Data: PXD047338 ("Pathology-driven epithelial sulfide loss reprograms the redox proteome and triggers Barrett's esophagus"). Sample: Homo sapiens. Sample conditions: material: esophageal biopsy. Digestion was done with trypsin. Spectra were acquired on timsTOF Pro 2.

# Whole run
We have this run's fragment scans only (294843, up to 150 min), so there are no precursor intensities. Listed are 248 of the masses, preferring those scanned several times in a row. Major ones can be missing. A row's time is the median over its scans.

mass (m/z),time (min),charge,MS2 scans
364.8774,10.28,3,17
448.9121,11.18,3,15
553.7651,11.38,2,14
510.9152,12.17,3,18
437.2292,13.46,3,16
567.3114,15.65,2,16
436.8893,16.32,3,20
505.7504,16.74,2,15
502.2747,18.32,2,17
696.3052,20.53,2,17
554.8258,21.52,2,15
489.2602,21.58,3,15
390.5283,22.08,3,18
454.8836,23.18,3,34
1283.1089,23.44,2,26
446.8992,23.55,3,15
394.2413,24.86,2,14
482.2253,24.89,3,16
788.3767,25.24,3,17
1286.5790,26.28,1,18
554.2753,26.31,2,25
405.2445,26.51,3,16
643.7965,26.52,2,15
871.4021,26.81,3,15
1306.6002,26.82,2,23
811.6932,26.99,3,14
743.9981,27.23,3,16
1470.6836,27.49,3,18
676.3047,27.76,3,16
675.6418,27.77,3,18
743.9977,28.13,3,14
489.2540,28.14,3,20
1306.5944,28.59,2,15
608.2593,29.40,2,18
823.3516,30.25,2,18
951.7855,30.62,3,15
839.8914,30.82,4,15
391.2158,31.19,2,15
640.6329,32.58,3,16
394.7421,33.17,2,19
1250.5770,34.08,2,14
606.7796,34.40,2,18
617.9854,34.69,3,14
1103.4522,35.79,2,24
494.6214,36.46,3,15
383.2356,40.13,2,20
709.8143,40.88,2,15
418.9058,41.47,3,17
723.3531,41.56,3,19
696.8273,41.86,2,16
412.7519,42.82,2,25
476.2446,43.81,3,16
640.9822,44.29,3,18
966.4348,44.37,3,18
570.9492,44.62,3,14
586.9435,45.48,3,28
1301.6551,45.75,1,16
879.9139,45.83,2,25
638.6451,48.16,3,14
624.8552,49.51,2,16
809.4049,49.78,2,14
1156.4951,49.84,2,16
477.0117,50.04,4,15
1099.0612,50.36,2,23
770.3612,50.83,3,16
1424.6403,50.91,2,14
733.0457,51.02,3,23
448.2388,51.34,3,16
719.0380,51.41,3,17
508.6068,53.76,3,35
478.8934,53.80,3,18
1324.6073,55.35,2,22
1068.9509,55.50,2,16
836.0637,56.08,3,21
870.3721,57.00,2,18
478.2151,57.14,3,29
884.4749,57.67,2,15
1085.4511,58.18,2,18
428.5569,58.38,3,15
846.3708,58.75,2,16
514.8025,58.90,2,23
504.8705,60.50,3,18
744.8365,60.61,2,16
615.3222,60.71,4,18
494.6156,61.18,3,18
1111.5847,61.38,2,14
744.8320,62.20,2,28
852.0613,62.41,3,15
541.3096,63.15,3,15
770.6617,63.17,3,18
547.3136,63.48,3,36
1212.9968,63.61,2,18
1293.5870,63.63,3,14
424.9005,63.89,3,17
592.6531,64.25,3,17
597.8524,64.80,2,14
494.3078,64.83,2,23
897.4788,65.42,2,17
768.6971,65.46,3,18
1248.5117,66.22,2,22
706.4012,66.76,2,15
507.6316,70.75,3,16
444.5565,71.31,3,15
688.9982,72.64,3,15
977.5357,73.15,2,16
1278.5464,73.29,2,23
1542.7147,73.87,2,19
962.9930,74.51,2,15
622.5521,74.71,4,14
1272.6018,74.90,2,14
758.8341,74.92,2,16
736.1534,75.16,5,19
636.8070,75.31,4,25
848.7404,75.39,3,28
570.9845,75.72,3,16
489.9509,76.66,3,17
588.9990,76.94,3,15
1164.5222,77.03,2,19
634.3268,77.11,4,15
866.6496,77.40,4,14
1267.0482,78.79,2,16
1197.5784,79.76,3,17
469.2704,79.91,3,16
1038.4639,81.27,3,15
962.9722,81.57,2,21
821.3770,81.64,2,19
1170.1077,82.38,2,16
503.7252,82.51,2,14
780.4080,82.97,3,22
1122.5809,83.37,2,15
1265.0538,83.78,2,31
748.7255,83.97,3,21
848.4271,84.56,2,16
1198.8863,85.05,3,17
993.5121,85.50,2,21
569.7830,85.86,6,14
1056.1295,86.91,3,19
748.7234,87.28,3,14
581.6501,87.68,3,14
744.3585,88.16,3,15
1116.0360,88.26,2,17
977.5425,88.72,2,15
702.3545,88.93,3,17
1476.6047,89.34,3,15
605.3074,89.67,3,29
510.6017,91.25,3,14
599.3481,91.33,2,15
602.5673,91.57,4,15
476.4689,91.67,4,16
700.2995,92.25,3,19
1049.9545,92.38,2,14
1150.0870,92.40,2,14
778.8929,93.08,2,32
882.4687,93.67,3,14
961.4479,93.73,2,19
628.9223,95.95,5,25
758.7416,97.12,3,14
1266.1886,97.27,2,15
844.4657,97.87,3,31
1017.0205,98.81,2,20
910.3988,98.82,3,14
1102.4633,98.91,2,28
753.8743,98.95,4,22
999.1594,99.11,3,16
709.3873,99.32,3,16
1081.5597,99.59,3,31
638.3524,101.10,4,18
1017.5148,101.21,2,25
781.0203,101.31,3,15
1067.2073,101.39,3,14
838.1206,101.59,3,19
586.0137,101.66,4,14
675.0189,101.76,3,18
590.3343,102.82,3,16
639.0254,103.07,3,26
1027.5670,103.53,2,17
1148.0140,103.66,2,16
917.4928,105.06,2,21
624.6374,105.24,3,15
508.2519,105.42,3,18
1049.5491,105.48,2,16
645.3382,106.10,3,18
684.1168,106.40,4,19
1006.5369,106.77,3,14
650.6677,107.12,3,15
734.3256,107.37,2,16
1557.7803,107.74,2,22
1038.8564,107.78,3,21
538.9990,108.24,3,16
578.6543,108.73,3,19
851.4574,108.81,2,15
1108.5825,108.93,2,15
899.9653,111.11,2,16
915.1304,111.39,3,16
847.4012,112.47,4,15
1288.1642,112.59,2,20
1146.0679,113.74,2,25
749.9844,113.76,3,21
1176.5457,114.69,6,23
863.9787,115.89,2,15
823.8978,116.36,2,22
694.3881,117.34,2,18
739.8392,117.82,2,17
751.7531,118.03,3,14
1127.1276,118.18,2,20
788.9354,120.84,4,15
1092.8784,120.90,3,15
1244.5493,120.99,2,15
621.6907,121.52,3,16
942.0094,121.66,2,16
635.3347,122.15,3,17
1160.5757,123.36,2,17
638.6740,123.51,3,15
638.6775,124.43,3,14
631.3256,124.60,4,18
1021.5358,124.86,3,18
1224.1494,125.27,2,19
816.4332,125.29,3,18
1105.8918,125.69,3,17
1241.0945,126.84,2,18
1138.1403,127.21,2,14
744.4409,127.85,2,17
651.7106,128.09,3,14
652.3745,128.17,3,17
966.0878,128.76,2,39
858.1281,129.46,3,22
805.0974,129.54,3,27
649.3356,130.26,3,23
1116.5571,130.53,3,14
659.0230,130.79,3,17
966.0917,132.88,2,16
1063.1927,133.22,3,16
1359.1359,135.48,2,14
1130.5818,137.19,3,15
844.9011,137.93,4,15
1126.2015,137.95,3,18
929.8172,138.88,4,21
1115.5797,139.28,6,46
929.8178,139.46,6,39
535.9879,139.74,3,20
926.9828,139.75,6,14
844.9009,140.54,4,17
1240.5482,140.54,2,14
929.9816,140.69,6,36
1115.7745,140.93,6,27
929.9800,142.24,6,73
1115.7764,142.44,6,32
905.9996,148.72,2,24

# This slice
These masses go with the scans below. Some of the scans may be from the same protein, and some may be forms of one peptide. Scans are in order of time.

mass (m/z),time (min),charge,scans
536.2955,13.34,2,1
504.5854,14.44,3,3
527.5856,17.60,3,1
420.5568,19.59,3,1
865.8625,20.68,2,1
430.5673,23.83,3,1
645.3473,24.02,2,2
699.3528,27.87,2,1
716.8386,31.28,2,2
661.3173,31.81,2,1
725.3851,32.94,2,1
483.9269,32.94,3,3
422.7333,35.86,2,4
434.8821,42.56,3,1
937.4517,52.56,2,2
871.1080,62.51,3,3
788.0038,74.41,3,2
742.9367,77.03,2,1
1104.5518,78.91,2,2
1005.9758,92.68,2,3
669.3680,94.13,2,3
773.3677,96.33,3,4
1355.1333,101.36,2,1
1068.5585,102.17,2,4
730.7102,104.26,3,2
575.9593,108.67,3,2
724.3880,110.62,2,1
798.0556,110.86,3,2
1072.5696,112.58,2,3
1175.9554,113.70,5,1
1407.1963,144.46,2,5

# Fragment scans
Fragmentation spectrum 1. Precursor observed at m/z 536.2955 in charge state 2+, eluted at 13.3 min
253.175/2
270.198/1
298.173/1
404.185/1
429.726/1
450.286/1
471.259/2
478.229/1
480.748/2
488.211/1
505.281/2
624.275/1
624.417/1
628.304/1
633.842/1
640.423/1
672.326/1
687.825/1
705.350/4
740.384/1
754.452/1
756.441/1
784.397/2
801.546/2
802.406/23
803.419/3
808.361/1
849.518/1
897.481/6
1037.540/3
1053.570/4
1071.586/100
Ion assignments:
y3 +NDR: 404.185
y6 +TVT: 705.350
y7 +P: 802.406
b8: 897.481
y4-17: 488.211
y7-18: 784.397
b4-18: 450.286
prec: 1071.586
Possible identities:
* LRPTVTNDR [0.99]
Source protein: BAR/IMD domain-containing adapter protein 2-like 1 (BAIAP2L1, Q9UHR4)

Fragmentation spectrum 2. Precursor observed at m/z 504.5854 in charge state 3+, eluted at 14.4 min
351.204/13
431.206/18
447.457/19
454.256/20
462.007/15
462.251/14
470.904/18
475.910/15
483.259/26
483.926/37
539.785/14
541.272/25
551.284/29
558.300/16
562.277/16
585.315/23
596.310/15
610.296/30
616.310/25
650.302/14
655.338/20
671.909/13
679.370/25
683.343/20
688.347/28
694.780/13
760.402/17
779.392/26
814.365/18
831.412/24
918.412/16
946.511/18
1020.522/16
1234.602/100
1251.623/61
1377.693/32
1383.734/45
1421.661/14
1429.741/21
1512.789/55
Ion assignments:
y4: 551.284
y6 +DI: 779.392
y7^2+ +K: 454.256
y9^2+ +DT: 562.277
y10 +Q: 1251.623
y10-17: 1234.602
b10-17^2+: 610.296
Possible identities:
* M(ox)LQDTKDIM(ox)KEK [0.90]
Source protein: Actin-binding protein WASF2 (WASF2, Q9Y6W5)

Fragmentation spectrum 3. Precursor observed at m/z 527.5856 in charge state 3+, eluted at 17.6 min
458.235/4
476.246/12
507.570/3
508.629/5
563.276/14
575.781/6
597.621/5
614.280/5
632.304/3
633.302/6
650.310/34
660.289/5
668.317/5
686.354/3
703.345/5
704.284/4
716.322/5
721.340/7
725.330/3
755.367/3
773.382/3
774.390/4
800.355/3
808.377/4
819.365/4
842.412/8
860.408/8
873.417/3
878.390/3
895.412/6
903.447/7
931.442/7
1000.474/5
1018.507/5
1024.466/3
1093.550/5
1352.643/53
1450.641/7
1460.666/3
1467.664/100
Ion assignments:
y4: 476.246
y5 +S: 563.276
y6 +S: 650.310
y7 +A: 721.340
y8 +S: 808.377
y9 +S: 895.412
y12^2+ +DRV: 633.302
y13 +S: 1352.643
y14 +D: 1467.664
b6: 686.354
b7 +S: 773.382
b8 +S: 860.408
b9 +A: 931.442
y4-18: 458.235
y6-18: 632.304
y7-18: 703.345
y9-17: 878.390
y13-17^2+: 668.317
y14-17: 1450.641
y14-18^2+: 725.330
b7-18: 755.367
b8-18: 842.412
b10-18: 1000.474
a9: 903.447
Possible identities:
* LDSDRVSSASSTAER [0.99]
Source protein: Afadin (AFDN, P55196)

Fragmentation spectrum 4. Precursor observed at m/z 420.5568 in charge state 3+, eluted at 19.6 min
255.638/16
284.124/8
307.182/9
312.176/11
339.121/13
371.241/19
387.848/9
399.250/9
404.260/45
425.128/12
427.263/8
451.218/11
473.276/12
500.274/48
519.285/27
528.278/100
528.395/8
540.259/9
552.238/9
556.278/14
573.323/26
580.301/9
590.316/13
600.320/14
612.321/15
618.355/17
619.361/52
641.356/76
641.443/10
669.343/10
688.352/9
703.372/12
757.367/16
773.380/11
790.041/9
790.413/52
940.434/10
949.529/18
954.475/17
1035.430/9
Ion assignments:
y6: 703.372
y7 +S: 790.413
b7: 757.367
y7-17: 773.380
y8-17^2+: 451.218
b5-17: 540.259
Possible identities:
* ILDQSEAEKAR [0.90]
Source protein: Major vault protein (MVP, Q14764)
Probably co-isolated: LREEIVDKTR (3+, m/z 420.24): y3 404.260, y4 519.285, b4 528.278, y5 618.355

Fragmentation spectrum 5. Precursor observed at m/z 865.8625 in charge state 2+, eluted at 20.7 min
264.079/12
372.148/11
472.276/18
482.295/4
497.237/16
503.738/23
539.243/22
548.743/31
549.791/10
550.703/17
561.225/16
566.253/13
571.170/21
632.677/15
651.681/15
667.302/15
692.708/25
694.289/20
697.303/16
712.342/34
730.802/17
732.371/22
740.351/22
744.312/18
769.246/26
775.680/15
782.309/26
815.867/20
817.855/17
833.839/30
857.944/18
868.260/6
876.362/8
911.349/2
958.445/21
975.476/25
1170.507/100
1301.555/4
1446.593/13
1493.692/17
Ion assignments:
y5: 539.243
y6 +Q: 667.302
y8 +QY: 958.445
y10 +PD: 1170.507
y12 +M(ox)E: 1446.593
b5: 561.225
Possible identities:
* AVNM(ox)EPDQYQM(ox)GSTK [0.90]
Source protein: Unconventional myosin-If (MYO1F, O00160)

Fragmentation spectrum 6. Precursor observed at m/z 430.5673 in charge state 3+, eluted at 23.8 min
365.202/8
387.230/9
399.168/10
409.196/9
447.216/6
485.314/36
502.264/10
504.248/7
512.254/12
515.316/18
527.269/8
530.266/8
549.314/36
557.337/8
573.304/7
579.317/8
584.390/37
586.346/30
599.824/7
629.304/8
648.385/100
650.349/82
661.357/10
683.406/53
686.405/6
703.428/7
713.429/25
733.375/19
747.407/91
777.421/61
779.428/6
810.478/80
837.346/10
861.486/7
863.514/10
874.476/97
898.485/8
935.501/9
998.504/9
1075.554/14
Ion assignments:
y4: 549.314
y5 +V: 648.385
y6 +E: 777.421
y7 +P: 874.476
y9 +SN: 1075.554
y4-64: 485.314
y6-64: 713.429
y7-64: 810.478
Possible identities:
* TISNPEVVM(ox)KR [0.99]
Source protein: Afadin (AFDN, P55196)

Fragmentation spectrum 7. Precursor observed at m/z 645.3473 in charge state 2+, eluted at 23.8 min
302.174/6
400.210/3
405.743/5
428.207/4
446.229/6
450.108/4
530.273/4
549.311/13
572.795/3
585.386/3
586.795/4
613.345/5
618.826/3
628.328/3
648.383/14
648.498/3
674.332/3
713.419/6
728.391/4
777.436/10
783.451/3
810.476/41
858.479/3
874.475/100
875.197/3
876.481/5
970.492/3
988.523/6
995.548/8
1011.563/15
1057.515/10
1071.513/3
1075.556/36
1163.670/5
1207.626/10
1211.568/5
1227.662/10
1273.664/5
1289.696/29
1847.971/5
Same neutral mass as scan 6, at another charge and at about the same time. Recurring here: scan 6's y4, y5, y6, y7 and y9.
Ion assignments:
y4: 549.311
y5 +V: 648.383
y6 +E: 777.436
y7 +P: 874.475
y8 +N: 988.523
y9 +S: 1075.556
b3 +TIS: 302.174
y9-64: 1011.563
prec-64^2+: 613.345
Possible identities:
* TISNPEVVM(ox)KR [0.99]
Source protein: Afadin (AFDN, P55196)

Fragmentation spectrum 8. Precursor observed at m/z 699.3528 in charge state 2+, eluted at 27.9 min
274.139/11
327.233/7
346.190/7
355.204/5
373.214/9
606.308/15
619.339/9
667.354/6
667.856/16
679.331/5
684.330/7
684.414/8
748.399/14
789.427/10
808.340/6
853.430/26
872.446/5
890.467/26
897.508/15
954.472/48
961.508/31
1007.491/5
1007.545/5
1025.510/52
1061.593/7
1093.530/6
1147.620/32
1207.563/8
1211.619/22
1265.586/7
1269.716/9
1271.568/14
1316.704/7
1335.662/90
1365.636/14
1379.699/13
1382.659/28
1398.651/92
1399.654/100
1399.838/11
Ion assignments:
y7: 853.430
y8 +T: 954.472
y9 +A: 1025.510
y11 +SV: 1211.619
y11^2+: 606.308
b3 +SVS: 274.139
y7-64: 789.427
y9-64: 961.508
y9-18: 1007.491
Possible identities:
* SVSVATGLNM(ox)M(ox)KK [0.90]
Source protein: BAR/IMD domain-containing adapter protein 2-like 1 (BAIAP2L1, Q9UHR4)

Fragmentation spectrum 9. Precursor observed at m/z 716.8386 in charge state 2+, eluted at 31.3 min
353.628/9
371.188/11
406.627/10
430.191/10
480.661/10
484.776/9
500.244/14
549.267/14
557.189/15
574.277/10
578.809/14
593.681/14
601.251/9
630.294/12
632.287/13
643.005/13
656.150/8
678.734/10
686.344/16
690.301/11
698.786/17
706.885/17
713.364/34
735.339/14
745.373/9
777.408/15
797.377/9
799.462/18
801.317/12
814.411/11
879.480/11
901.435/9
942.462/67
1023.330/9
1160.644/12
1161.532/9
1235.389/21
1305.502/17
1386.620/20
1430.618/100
Ion assignments:
y6: 713.364
y7 +T: 814.411
y8 +Q: 942.462
b10: 1161.532
y7-17: 797.377
Possible identities:
* M(ox)TEIQTPENTPR [0.90]
Source protein: Structural maintenance of chromosomes protein 4 (SMC4, Q9NTJ3)

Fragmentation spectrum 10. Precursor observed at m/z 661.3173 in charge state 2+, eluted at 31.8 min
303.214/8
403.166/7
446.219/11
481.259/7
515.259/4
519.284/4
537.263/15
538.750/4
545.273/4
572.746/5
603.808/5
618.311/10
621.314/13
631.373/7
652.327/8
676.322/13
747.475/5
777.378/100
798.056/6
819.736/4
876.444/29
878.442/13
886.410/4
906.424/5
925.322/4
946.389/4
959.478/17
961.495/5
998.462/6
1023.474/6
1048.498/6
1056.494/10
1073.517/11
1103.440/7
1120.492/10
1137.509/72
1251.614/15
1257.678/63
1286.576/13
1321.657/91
Ion assignments:
y2 +KR: 303.214
y5 +EED: 676.322
y6 +T: 777.378
y7 +V: 876.444
y8 +M(ox): 1023.474
y9 +N: 1137.509
b5: 545.273
y8-64: 959.478
y9-64: 1073.517
y9-17: 1120.492
b8-18: 886.410
prec-18^2+: 652.327
Possible identities:
* AINM(ox)VTEEDKR [0.99]
Source protein: Eukaryotic initiation factor 4A-I (EIF4A1, P60842)

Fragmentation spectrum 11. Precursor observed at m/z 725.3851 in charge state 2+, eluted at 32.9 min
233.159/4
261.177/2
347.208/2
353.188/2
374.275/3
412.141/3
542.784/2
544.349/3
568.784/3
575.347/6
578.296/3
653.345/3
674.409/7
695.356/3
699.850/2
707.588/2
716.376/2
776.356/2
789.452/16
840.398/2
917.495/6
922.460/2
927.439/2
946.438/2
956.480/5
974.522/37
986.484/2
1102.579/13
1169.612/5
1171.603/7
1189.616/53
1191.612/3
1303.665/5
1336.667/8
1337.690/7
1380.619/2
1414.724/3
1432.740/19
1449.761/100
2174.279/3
Ion assignments:
y3 +KVK: 374.275
y5 +SN: 575.347
y6 +V: 674.409
y7 +D: 789.452
y8 +Q: 917.495
y9 +G: 974.522
y10 +Q: 1102.579
y11 +S: 1189.616
y12 +F: 1336.667
b7: 776.356
b12: 1303.665
y10-18^2+: 542.784
y11-18: 1171.603
prec-18^2+: 716.376
prec: 1449.761
Possible identities:
* LFSQGQDVSNKVK [0.99]
Source protein: Afadin (AFDN, P55196)

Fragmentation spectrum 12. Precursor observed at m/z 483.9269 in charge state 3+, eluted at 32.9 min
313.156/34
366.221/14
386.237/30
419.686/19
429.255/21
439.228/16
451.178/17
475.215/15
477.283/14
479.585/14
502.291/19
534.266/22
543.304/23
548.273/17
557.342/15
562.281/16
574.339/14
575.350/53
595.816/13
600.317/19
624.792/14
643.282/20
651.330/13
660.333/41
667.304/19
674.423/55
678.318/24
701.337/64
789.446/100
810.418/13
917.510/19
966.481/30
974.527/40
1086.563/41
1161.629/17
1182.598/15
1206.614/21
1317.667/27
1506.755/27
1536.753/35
The same neutral mass as scan 11, in a different charge state and at about the same time. Recurring here: scan 11's y5, y6, y7, y8 and y9.
Ion assignments:
y5: 575.350
y6 +V: 674.423
y7 +D: 789.446
y8 +Q: 917.510
y9 +G: 974.527
y5-18: 557.342
y12-17^2+: 660.333
Possible identities:
* LFSQGQDVSNKVK [0.90]
Source protein: Afadin (AFDN, P55196)

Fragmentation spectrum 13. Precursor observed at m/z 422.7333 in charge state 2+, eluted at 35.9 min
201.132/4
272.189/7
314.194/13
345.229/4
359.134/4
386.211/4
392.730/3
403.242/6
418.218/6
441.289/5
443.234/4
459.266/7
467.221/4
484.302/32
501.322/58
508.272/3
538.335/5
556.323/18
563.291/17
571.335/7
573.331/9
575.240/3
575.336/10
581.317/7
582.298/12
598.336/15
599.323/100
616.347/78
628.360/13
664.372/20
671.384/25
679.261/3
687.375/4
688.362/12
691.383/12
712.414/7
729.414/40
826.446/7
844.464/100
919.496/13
Ion assignments: nothing assigned
Possible identities: no confident match

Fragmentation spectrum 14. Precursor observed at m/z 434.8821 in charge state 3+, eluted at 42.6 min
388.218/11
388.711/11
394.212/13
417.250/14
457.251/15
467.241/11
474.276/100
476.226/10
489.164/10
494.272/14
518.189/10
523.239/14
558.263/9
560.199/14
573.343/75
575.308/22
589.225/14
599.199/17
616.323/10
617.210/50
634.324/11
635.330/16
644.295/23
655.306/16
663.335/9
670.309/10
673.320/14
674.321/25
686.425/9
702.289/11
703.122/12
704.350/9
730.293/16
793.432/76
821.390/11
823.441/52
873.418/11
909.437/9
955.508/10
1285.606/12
Ion assignments:
y5: 573.343
b4: 489.164
b5 +A: 560.199
b7 +IG: 730.293
Possible identities:
* (pyro)-QM(ox)TEAIGPSTIR [0.90]
Source protein: Major vault protein (MVP, Q14764)

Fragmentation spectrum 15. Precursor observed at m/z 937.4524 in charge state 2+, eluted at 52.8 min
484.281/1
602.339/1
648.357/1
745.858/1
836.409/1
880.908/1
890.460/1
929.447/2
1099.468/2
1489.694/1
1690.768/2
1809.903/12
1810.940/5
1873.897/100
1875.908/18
Ion assignments:
y9: 1099.468
y12 +VYK: 1489.694
y15^2+ +AAE: 880.908
b8: 890.460
prec: 1873.897
Possible identities:
* LAAEVYKDM(ox)PETSFTR [0.90]
Source protein: Afadin (AFDN, P55196)

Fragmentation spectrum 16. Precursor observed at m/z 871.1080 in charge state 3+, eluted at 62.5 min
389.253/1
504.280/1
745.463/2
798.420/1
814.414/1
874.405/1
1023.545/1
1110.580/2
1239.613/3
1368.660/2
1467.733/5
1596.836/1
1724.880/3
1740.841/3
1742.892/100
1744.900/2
Ion assignments:
y15^2+: 798.420
y16 +F: 1742.892
b4: 504.280
y16-18: 1724.880
b15-18: 1740.841
Possible identities:
* YLINSYDFVNDTLSLKHTSAGPR [0.60]
Source protein: Lactosylceramide 1,3-N-acetyl-beta-D-glucosaminyltransferase (B3GNT5, Q9BYG0), if the peptide is right
Probably co-isolated: FKVEESYDLKDTLR (2+, m/z 871.95): y3 389.253, y8 1023.545, y9 1110.580, y11 1368.660, y12 1467.733

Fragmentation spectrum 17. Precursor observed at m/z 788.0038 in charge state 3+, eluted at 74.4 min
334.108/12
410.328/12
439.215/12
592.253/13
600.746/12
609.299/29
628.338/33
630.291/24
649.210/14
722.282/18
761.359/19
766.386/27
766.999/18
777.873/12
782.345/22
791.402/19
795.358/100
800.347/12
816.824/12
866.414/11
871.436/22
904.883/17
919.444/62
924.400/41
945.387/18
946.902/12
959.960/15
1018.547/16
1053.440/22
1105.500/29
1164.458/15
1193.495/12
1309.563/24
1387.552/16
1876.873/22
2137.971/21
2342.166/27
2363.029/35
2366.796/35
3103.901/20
Ion assignments:
y5: 609.299
y7 +GE: 795.358
y8 +E: 924.400
y9 +E: 1053.440
y10^2+ +M(ox): 600.746
y13^2+ +GEG: 722.282
b7: 919.444
b9 +GE: 1105.500
b11 +GM(ox): 1309.563
y11-64: 1193.495
y16-18^2+: 945.387
Possible identities:
* AFVHW(ox)YVGEGM(ox)EEGEFSEAR [0.35]
Source protein: Tubulin alpha-1A chain (TUBA1A, Q71U36) (or a close relative), if the peptide is right

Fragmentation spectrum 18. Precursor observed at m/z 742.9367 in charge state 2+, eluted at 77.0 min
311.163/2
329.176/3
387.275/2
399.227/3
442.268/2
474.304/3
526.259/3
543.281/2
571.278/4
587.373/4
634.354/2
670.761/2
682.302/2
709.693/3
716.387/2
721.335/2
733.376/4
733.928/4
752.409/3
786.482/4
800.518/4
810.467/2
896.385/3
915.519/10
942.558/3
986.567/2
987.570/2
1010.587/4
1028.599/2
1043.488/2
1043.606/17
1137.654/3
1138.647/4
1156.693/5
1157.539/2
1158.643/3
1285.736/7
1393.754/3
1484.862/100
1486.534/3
Ion assignments:
y7: 800.518
y10 +GAD: 1043.606
y11 +I: 1156.693
y12 +E: 1285.736
b4: 442.268
b10: 1010.587
b11 +Q: 1138.647
prec-18^2+: 733.928
prec: 1484.862
Possible identities:
* AKEIGADLVLQISK [0.90]
Source protein: Sorbitol dehydrogenase (SORD, Q00796)

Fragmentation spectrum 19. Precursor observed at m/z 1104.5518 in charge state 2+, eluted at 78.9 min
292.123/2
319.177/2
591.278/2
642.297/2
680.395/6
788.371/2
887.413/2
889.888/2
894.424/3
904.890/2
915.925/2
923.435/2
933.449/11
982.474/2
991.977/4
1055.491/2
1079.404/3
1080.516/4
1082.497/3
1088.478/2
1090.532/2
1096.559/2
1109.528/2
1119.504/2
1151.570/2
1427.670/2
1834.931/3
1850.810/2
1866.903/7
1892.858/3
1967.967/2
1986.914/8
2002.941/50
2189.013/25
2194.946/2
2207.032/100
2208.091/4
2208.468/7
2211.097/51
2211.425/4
Ion assignments: nothing assigned
Possible identities: no confident match

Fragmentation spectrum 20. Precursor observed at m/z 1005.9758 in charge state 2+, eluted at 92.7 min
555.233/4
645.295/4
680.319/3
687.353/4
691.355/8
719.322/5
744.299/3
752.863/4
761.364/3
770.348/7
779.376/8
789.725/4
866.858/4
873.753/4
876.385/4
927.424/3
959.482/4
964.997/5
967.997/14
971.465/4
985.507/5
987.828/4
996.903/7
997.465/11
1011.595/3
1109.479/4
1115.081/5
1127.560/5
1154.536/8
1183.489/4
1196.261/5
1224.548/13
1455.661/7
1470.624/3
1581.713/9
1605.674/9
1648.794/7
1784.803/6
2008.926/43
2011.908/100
Ion assignments:
y7: 691.355
y12: 1224.548
b10: 971.465
y9-17: 876.385
y11-18: 1109.479
b8-17: 770.348
prec-17^2+: 997.465
Possible identities:
* GQM(ox)LGLGNPSFSDPFTGGGR [0.60]
Source protein: Phospholipase A-2-activating protein (PLAA, Q9Y263), if the peptide is right

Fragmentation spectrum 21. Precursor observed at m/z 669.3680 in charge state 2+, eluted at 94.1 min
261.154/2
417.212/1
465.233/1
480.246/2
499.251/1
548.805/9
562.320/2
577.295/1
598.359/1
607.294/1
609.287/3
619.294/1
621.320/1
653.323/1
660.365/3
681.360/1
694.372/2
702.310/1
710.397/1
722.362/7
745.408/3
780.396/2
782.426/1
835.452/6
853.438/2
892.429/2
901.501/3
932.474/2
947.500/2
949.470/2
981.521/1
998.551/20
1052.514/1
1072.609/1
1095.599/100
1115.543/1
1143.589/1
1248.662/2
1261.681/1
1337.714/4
Ion assignments:
y2 +NK: 261.154
y6: 745.408
y8 +GV: 901.501
y9 +P: 998.551
y10 +P: 1095.599
b7: 722.362
y5-18: 598.359
y9-17: 981.521
a7: 694.372
prec-18^2+: 660.365
PPGVE internal: 480.246
PPGVEE internal: 609.287
Possible identities:
* ELPPGVEELLNK [0.99]
Source protein: Major vault protein (MVP, Q14764)

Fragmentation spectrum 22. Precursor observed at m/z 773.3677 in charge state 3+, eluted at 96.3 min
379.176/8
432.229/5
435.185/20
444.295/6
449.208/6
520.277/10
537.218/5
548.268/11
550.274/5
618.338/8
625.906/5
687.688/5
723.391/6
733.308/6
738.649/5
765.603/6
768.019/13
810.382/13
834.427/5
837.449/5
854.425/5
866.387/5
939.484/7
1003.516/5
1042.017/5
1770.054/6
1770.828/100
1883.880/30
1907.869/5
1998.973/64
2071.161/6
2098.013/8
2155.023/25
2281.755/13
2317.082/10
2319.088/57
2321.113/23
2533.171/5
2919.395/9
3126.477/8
Ion assignments:
y14: 1770.828
y15 +I: 1883.880
y16 +D: 1998.973
y17 +V: 2098.013
y18 +G: 2155.023
b4: 435.185
b5 +I: 548.268
y5-17: 618.338
y8-18^2+: 520.277
Possible identities:
* YGVDIPEDENEKM(ox)FFLIDK [0.90]
Source protein: Interferon-induced GTP-binding protein Mx1 (MX1, P20591)

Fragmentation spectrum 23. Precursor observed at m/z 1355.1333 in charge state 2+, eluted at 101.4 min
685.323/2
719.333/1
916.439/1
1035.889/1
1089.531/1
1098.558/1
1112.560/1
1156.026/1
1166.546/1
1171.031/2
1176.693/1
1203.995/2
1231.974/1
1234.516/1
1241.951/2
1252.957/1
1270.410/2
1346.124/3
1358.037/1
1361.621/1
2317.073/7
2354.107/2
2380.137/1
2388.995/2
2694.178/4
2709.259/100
Ion assignments: nothing assigned
Possible identities: not identified

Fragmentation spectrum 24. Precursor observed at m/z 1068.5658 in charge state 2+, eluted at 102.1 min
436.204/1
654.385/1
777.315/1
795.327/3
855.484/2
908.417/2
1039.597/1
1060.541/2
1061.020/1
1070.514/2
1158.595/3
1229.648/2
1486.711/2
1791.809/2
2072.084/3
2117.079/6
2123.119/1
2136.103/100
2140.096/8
Ion assignments:
b7: 855.484
b9 +AL: 1039.597
prec: 2136.103
Possible identities:
* KELLELEALSM(ox)AVESTGTAK [0.60]
Source protein: Major vault protein (MVP, Q14764), if the peptide is right

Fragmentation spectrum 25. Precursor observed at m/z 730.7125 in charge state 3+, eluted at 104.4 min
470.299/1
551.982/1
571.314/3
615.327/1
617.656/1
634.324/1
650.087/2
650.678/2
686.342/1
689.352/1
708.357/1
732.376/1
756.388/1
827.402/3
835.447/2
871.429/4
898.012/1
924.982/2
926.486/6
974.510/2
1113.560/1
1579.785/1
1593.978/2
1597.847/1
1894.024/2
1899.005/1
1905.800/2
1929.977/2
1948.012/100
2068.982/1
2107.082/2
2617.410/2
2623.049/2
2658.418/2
Ion assignments:
y5: 571.314
y6 +D: 686.342
y8 +GQ: 871.429
y10 +NK: 1113.560
y14: 1597.847
y17^3+ +PGV: 617.656
y18 +P: 1948.012
y18^2+: 974.510
y14-18: 1579.785
y18-18: 1929.977
Possible identities:
* ELPPGVEELLNKGQDPLADR [0.90]
Source protein: Major vault protein (MVP, Q14764)

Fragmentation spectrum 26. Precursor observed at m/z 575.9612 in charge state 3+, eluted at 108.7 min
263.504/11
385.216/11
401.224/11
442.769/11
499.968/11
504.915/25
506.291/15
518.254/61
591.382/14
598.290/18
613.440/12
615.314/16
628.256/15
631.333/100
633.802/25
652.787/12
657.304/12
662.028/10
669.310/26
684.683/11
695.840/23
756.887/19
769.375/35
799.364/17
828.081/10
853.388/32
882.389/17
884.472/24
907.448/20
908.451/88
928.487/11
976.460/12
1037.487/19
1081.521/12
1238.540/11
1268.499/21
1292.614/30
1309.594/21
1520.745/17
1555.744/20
Ion assignments: nothing assigned
Possible identities: unidentified

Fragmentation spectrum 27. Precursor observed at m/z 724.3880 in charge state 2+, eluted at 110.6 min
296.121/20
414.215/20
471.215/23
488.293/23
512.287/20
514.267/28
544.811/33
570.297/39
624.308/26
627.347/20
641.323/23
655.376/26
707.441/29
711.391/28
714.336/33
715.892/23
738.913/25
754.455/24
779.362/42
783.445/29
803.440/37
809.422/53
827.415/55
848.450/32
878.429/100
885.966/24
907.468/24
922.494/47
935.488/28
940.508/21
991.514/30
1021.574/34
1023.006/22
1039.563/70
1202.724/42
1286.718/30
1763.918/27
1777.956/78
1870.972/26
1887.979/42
Ion assignments:
y2 +NY: 296.121
b6: 641.323
b8 +VS: 827.415
b9 +L: 940.508
b10 +V: 1039.563
b6-17: 624.308
b8-18: 809.422
b9-18: 922.494
b10-18: 1021.574
prec-17^2+: 715.892
DVQQ internal: 471.215
Possible identities:
* GIDVQQVSLVINY [0.85]
Source protein: Eukaryotic initiation factor 4A-I (EIF4A1, P60842) (or a close relative)

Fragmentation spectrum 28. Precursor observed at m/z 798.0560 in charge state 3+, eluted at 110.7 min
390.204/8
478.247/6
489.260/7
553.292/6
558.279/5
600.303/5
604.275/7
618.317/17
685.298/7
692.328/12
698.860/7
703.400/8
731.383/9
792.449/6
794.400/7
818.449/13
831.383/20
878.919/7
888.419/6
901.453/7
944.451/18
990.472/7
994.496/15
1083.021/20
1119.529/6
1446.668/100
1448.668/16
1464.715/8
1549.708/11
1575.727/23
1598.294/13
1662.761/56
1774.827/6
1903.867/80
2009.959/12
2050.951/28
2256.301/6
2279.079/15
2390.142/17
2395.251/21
Ion assignments:
y4: 478.247
y9: 1119.529
y12 +PTE: 1446.668
y14^2+ +SQ: 831.383
y15 +I: 1774.827
y16 +E: 1903.867
y17 +F: 2050.951
y19 +DL: 2279.079
b5: 618.317
b6 +I: 731.383
y15-18^2+: 878.919
b5-18: 600.303
a6: 703.400
LFE internal: 390.204
Possible identities:
* LDLFEISQPTEDLEFHGVM(ox)R [0.90]
Source protein: Afadin (AFDN, P55196)

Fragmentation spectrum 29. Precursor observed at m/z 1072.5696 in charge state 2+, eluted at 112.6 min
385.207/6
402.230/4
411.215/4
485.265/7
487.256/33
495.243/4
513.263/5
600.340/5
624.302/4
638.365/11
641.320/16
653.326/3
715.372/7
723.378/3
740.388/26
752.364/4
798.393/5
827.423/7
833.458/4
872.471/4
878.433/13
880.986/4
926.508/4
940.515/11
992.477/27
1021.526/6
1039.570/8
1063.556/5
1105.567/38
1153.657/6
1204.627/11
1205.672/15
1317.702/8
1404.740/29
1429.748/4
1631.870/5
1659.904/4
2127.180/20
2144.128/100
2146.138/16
Relative to scan 27, the neutral mass is about 696.36 Da heavier. The peaks in common include that scan's b6, b8, b9 and b10. Shifted by that mass: that scan's y2 to 992.477 (y8 here).
Ion assignments:
y4: 487.256
y5 +L: 600.340
y6 +D: 715.372
y7 +Y: 878.433
y8 +N: 992.477
y9 +I: 1105.567
y10 +V: 1204.627
y11 +L: 1317.702
y12 +S: 1404.740
y14 +QV: 1631.870
b4: 385.207
b5 +Q: 513.263
b6 +Q: 641.320
b7 +V: 740.388
b8 +S: 827.423
b9 +L: 940.515
b10 +V: 1039.570
b13 +INY: 1429.748
b6-17: 624.302
prec-18^2+: 1063.556
prec: 2144.128
Possible identities:
* GIDVQQVSLVINYDLPTNR [0.99]
Source protein: Eukaryotic initiation factor 4A-I (EIF4A1, P60842) (or a close relative)

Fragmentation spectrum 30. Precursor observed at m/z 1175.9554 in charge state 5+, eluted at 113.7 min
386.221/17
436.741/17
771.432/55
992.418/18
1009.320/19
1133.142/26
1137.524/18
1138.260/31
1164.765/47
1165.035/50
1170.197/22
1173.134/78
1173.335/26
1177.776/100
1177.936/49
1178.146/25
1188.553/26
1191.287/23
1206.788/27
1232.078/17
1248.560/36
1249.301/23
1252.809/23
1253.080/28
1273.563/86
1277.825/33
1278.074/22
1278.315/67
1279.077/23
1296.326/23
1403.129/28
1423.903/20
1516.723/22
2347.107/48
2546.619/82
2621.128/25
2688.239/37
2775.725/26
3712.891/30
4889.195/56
Ion assignments: nothing assigned
Possible identities: none found

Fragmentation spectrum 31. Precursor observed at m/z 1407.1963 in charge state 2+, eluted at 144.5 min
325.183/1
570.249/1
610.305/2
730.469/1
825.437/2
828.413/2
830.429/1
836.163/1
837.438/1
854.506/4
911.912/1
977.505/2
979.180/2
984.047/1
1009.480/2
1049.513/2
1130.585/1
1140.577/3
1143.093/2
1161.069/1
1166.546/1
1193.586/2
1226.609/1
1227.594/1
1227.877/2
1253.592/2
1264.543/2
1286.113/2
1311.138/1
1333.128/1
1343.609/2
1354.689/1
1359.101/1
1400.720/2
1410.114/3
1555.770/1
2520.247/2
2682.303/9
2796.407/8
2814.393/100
Ion assignments:
y8: 854.506
y10 +EM(ox): 1130.585
b10: 1253.592
b11 +T: 1354.689
b21^2+: 1227.594
b23 +DL: 2682.303
b23-17^2+: 1333.128
Possible identities:
* TLRDIETFYNTSIEEM(ox)PLNVADLI [0.90]
Source protein: Eukaryotic initiation factor 4A-I (EIF4A1, P60842)

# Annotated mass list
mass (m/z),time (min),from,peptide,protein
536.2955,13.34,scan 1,LRPTVTNDR,BAIAP2L1
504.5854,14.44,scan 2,M(ox)LQDTKDIM(ox)KEK,WASF2
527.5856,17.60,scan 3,LDSDRVSSASSTAER,AFDN
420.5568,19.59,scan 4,ILDQSEAEKAR,MVP
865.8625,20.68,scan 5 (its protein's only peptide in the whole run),AVNM(ox)EPDQYQM(ox)GSTK,MYO1F (rests on one peptide)
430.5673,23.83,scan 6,TISNPEVVM(ox)KR,AFDN
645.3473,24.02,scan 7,TISNPEVVM(ox)KR,AFDN
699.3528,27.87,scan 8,SVSVATGLNM(ox)M(ox)KK,BAIAP2L1
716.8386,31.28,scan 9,M(ox)TEIQTPENTPR,SMC4
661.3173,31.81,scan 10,AINM(ox)VTEEDKR,EIF4A1
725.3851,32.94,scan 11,LFSQGQDVSNKVK,AFDN
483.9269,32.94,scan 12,LFSQGQDVSNKVK,AFDN
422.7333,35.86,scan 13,not assigned,-
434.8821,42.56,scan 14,(pyro)-QM(ox)TEAIGPSTIR,MVP
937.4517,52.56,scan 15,LAAEVYKDM(ox)PETSFTR,AFDN
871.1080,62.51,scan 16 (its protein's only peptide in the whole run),YLINSYDFVNDTLSLKHTSAGPR (uncertain),"B3GNT5, if the peptide is right (rests on one peptide)"
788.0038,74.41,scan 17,AFVHW(ox)YVGEGM(ox)EEGEFSEAR (only a guess),"TUBA1A (or a close relative), if the peptide is right"
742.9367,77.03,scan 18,AKEIGADLVLQISK,SORD
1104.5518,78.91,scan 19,not assigned,-
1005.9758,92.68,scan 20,GQM(ox)LGLGNPSFSDPFTGGGR (uncertain),"PLAA, if the peptide is right"
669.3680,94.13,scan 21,ELPPGVEELLNK,MVP
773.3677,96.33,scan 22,YGVDIPEDENEKM(ox)FFLIDK,MX1
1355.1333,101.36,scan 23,not assigned,-
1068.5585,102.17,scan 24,KELLELEALSM(ox)AVESTGTAK (uncertain),"MVP, if the peptide is right"
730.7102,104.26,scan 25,ELPPGVEELLNKGQDPLADR,MVP
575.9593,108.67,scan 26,not assigned,-
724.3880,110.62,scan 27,GIDVQQVSLVINY,EIF4A1 (or a close relative)
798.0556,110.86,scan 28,LDLFEISQPTEDLEFHGVM(ox)R,AFDN
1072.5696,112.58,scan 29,GIDVQQVSLVINYDLPTNR,EIF4A1 (or a close relative)
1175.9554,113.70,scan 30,not assigned,-
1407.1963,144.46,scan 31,TLRDIETFYNTSIEEM(ox)PLNVADLI,EIF4A1

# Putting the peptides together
- Scans 1 and 8: 2 peptides of BAR/IMD domain-containing adapter protein 2-like 1 (BAIAP2L1, Q9UHR4). These scans cover residues 329-341 and 497-505 of its 511 residues.
- Scans 3, 6, 7, 11, 12, 15 and 28: 5 peptides of Afadin (AFDN, P55196). These scans cover residues 25-44, 198-224, 555-569 and 1797-1809 of its 1824 residues.
- Scans 4, 14, 21 and 25: 4 peptides of Major vault protein (MVP, Q14764). These scans cover residues 418-437, 693-703 and 797-808 of its 893 residues. Scan 24 may belong here too.
- Scans 10, 27, 29 and 31: 4 peptides of Eukaryotic initiation factor 4A-I (EIF4A1, P60842). These scans cover residues 335-353 and 372-406 of its 406 residues. 2 of the peptides could also come from a close relative.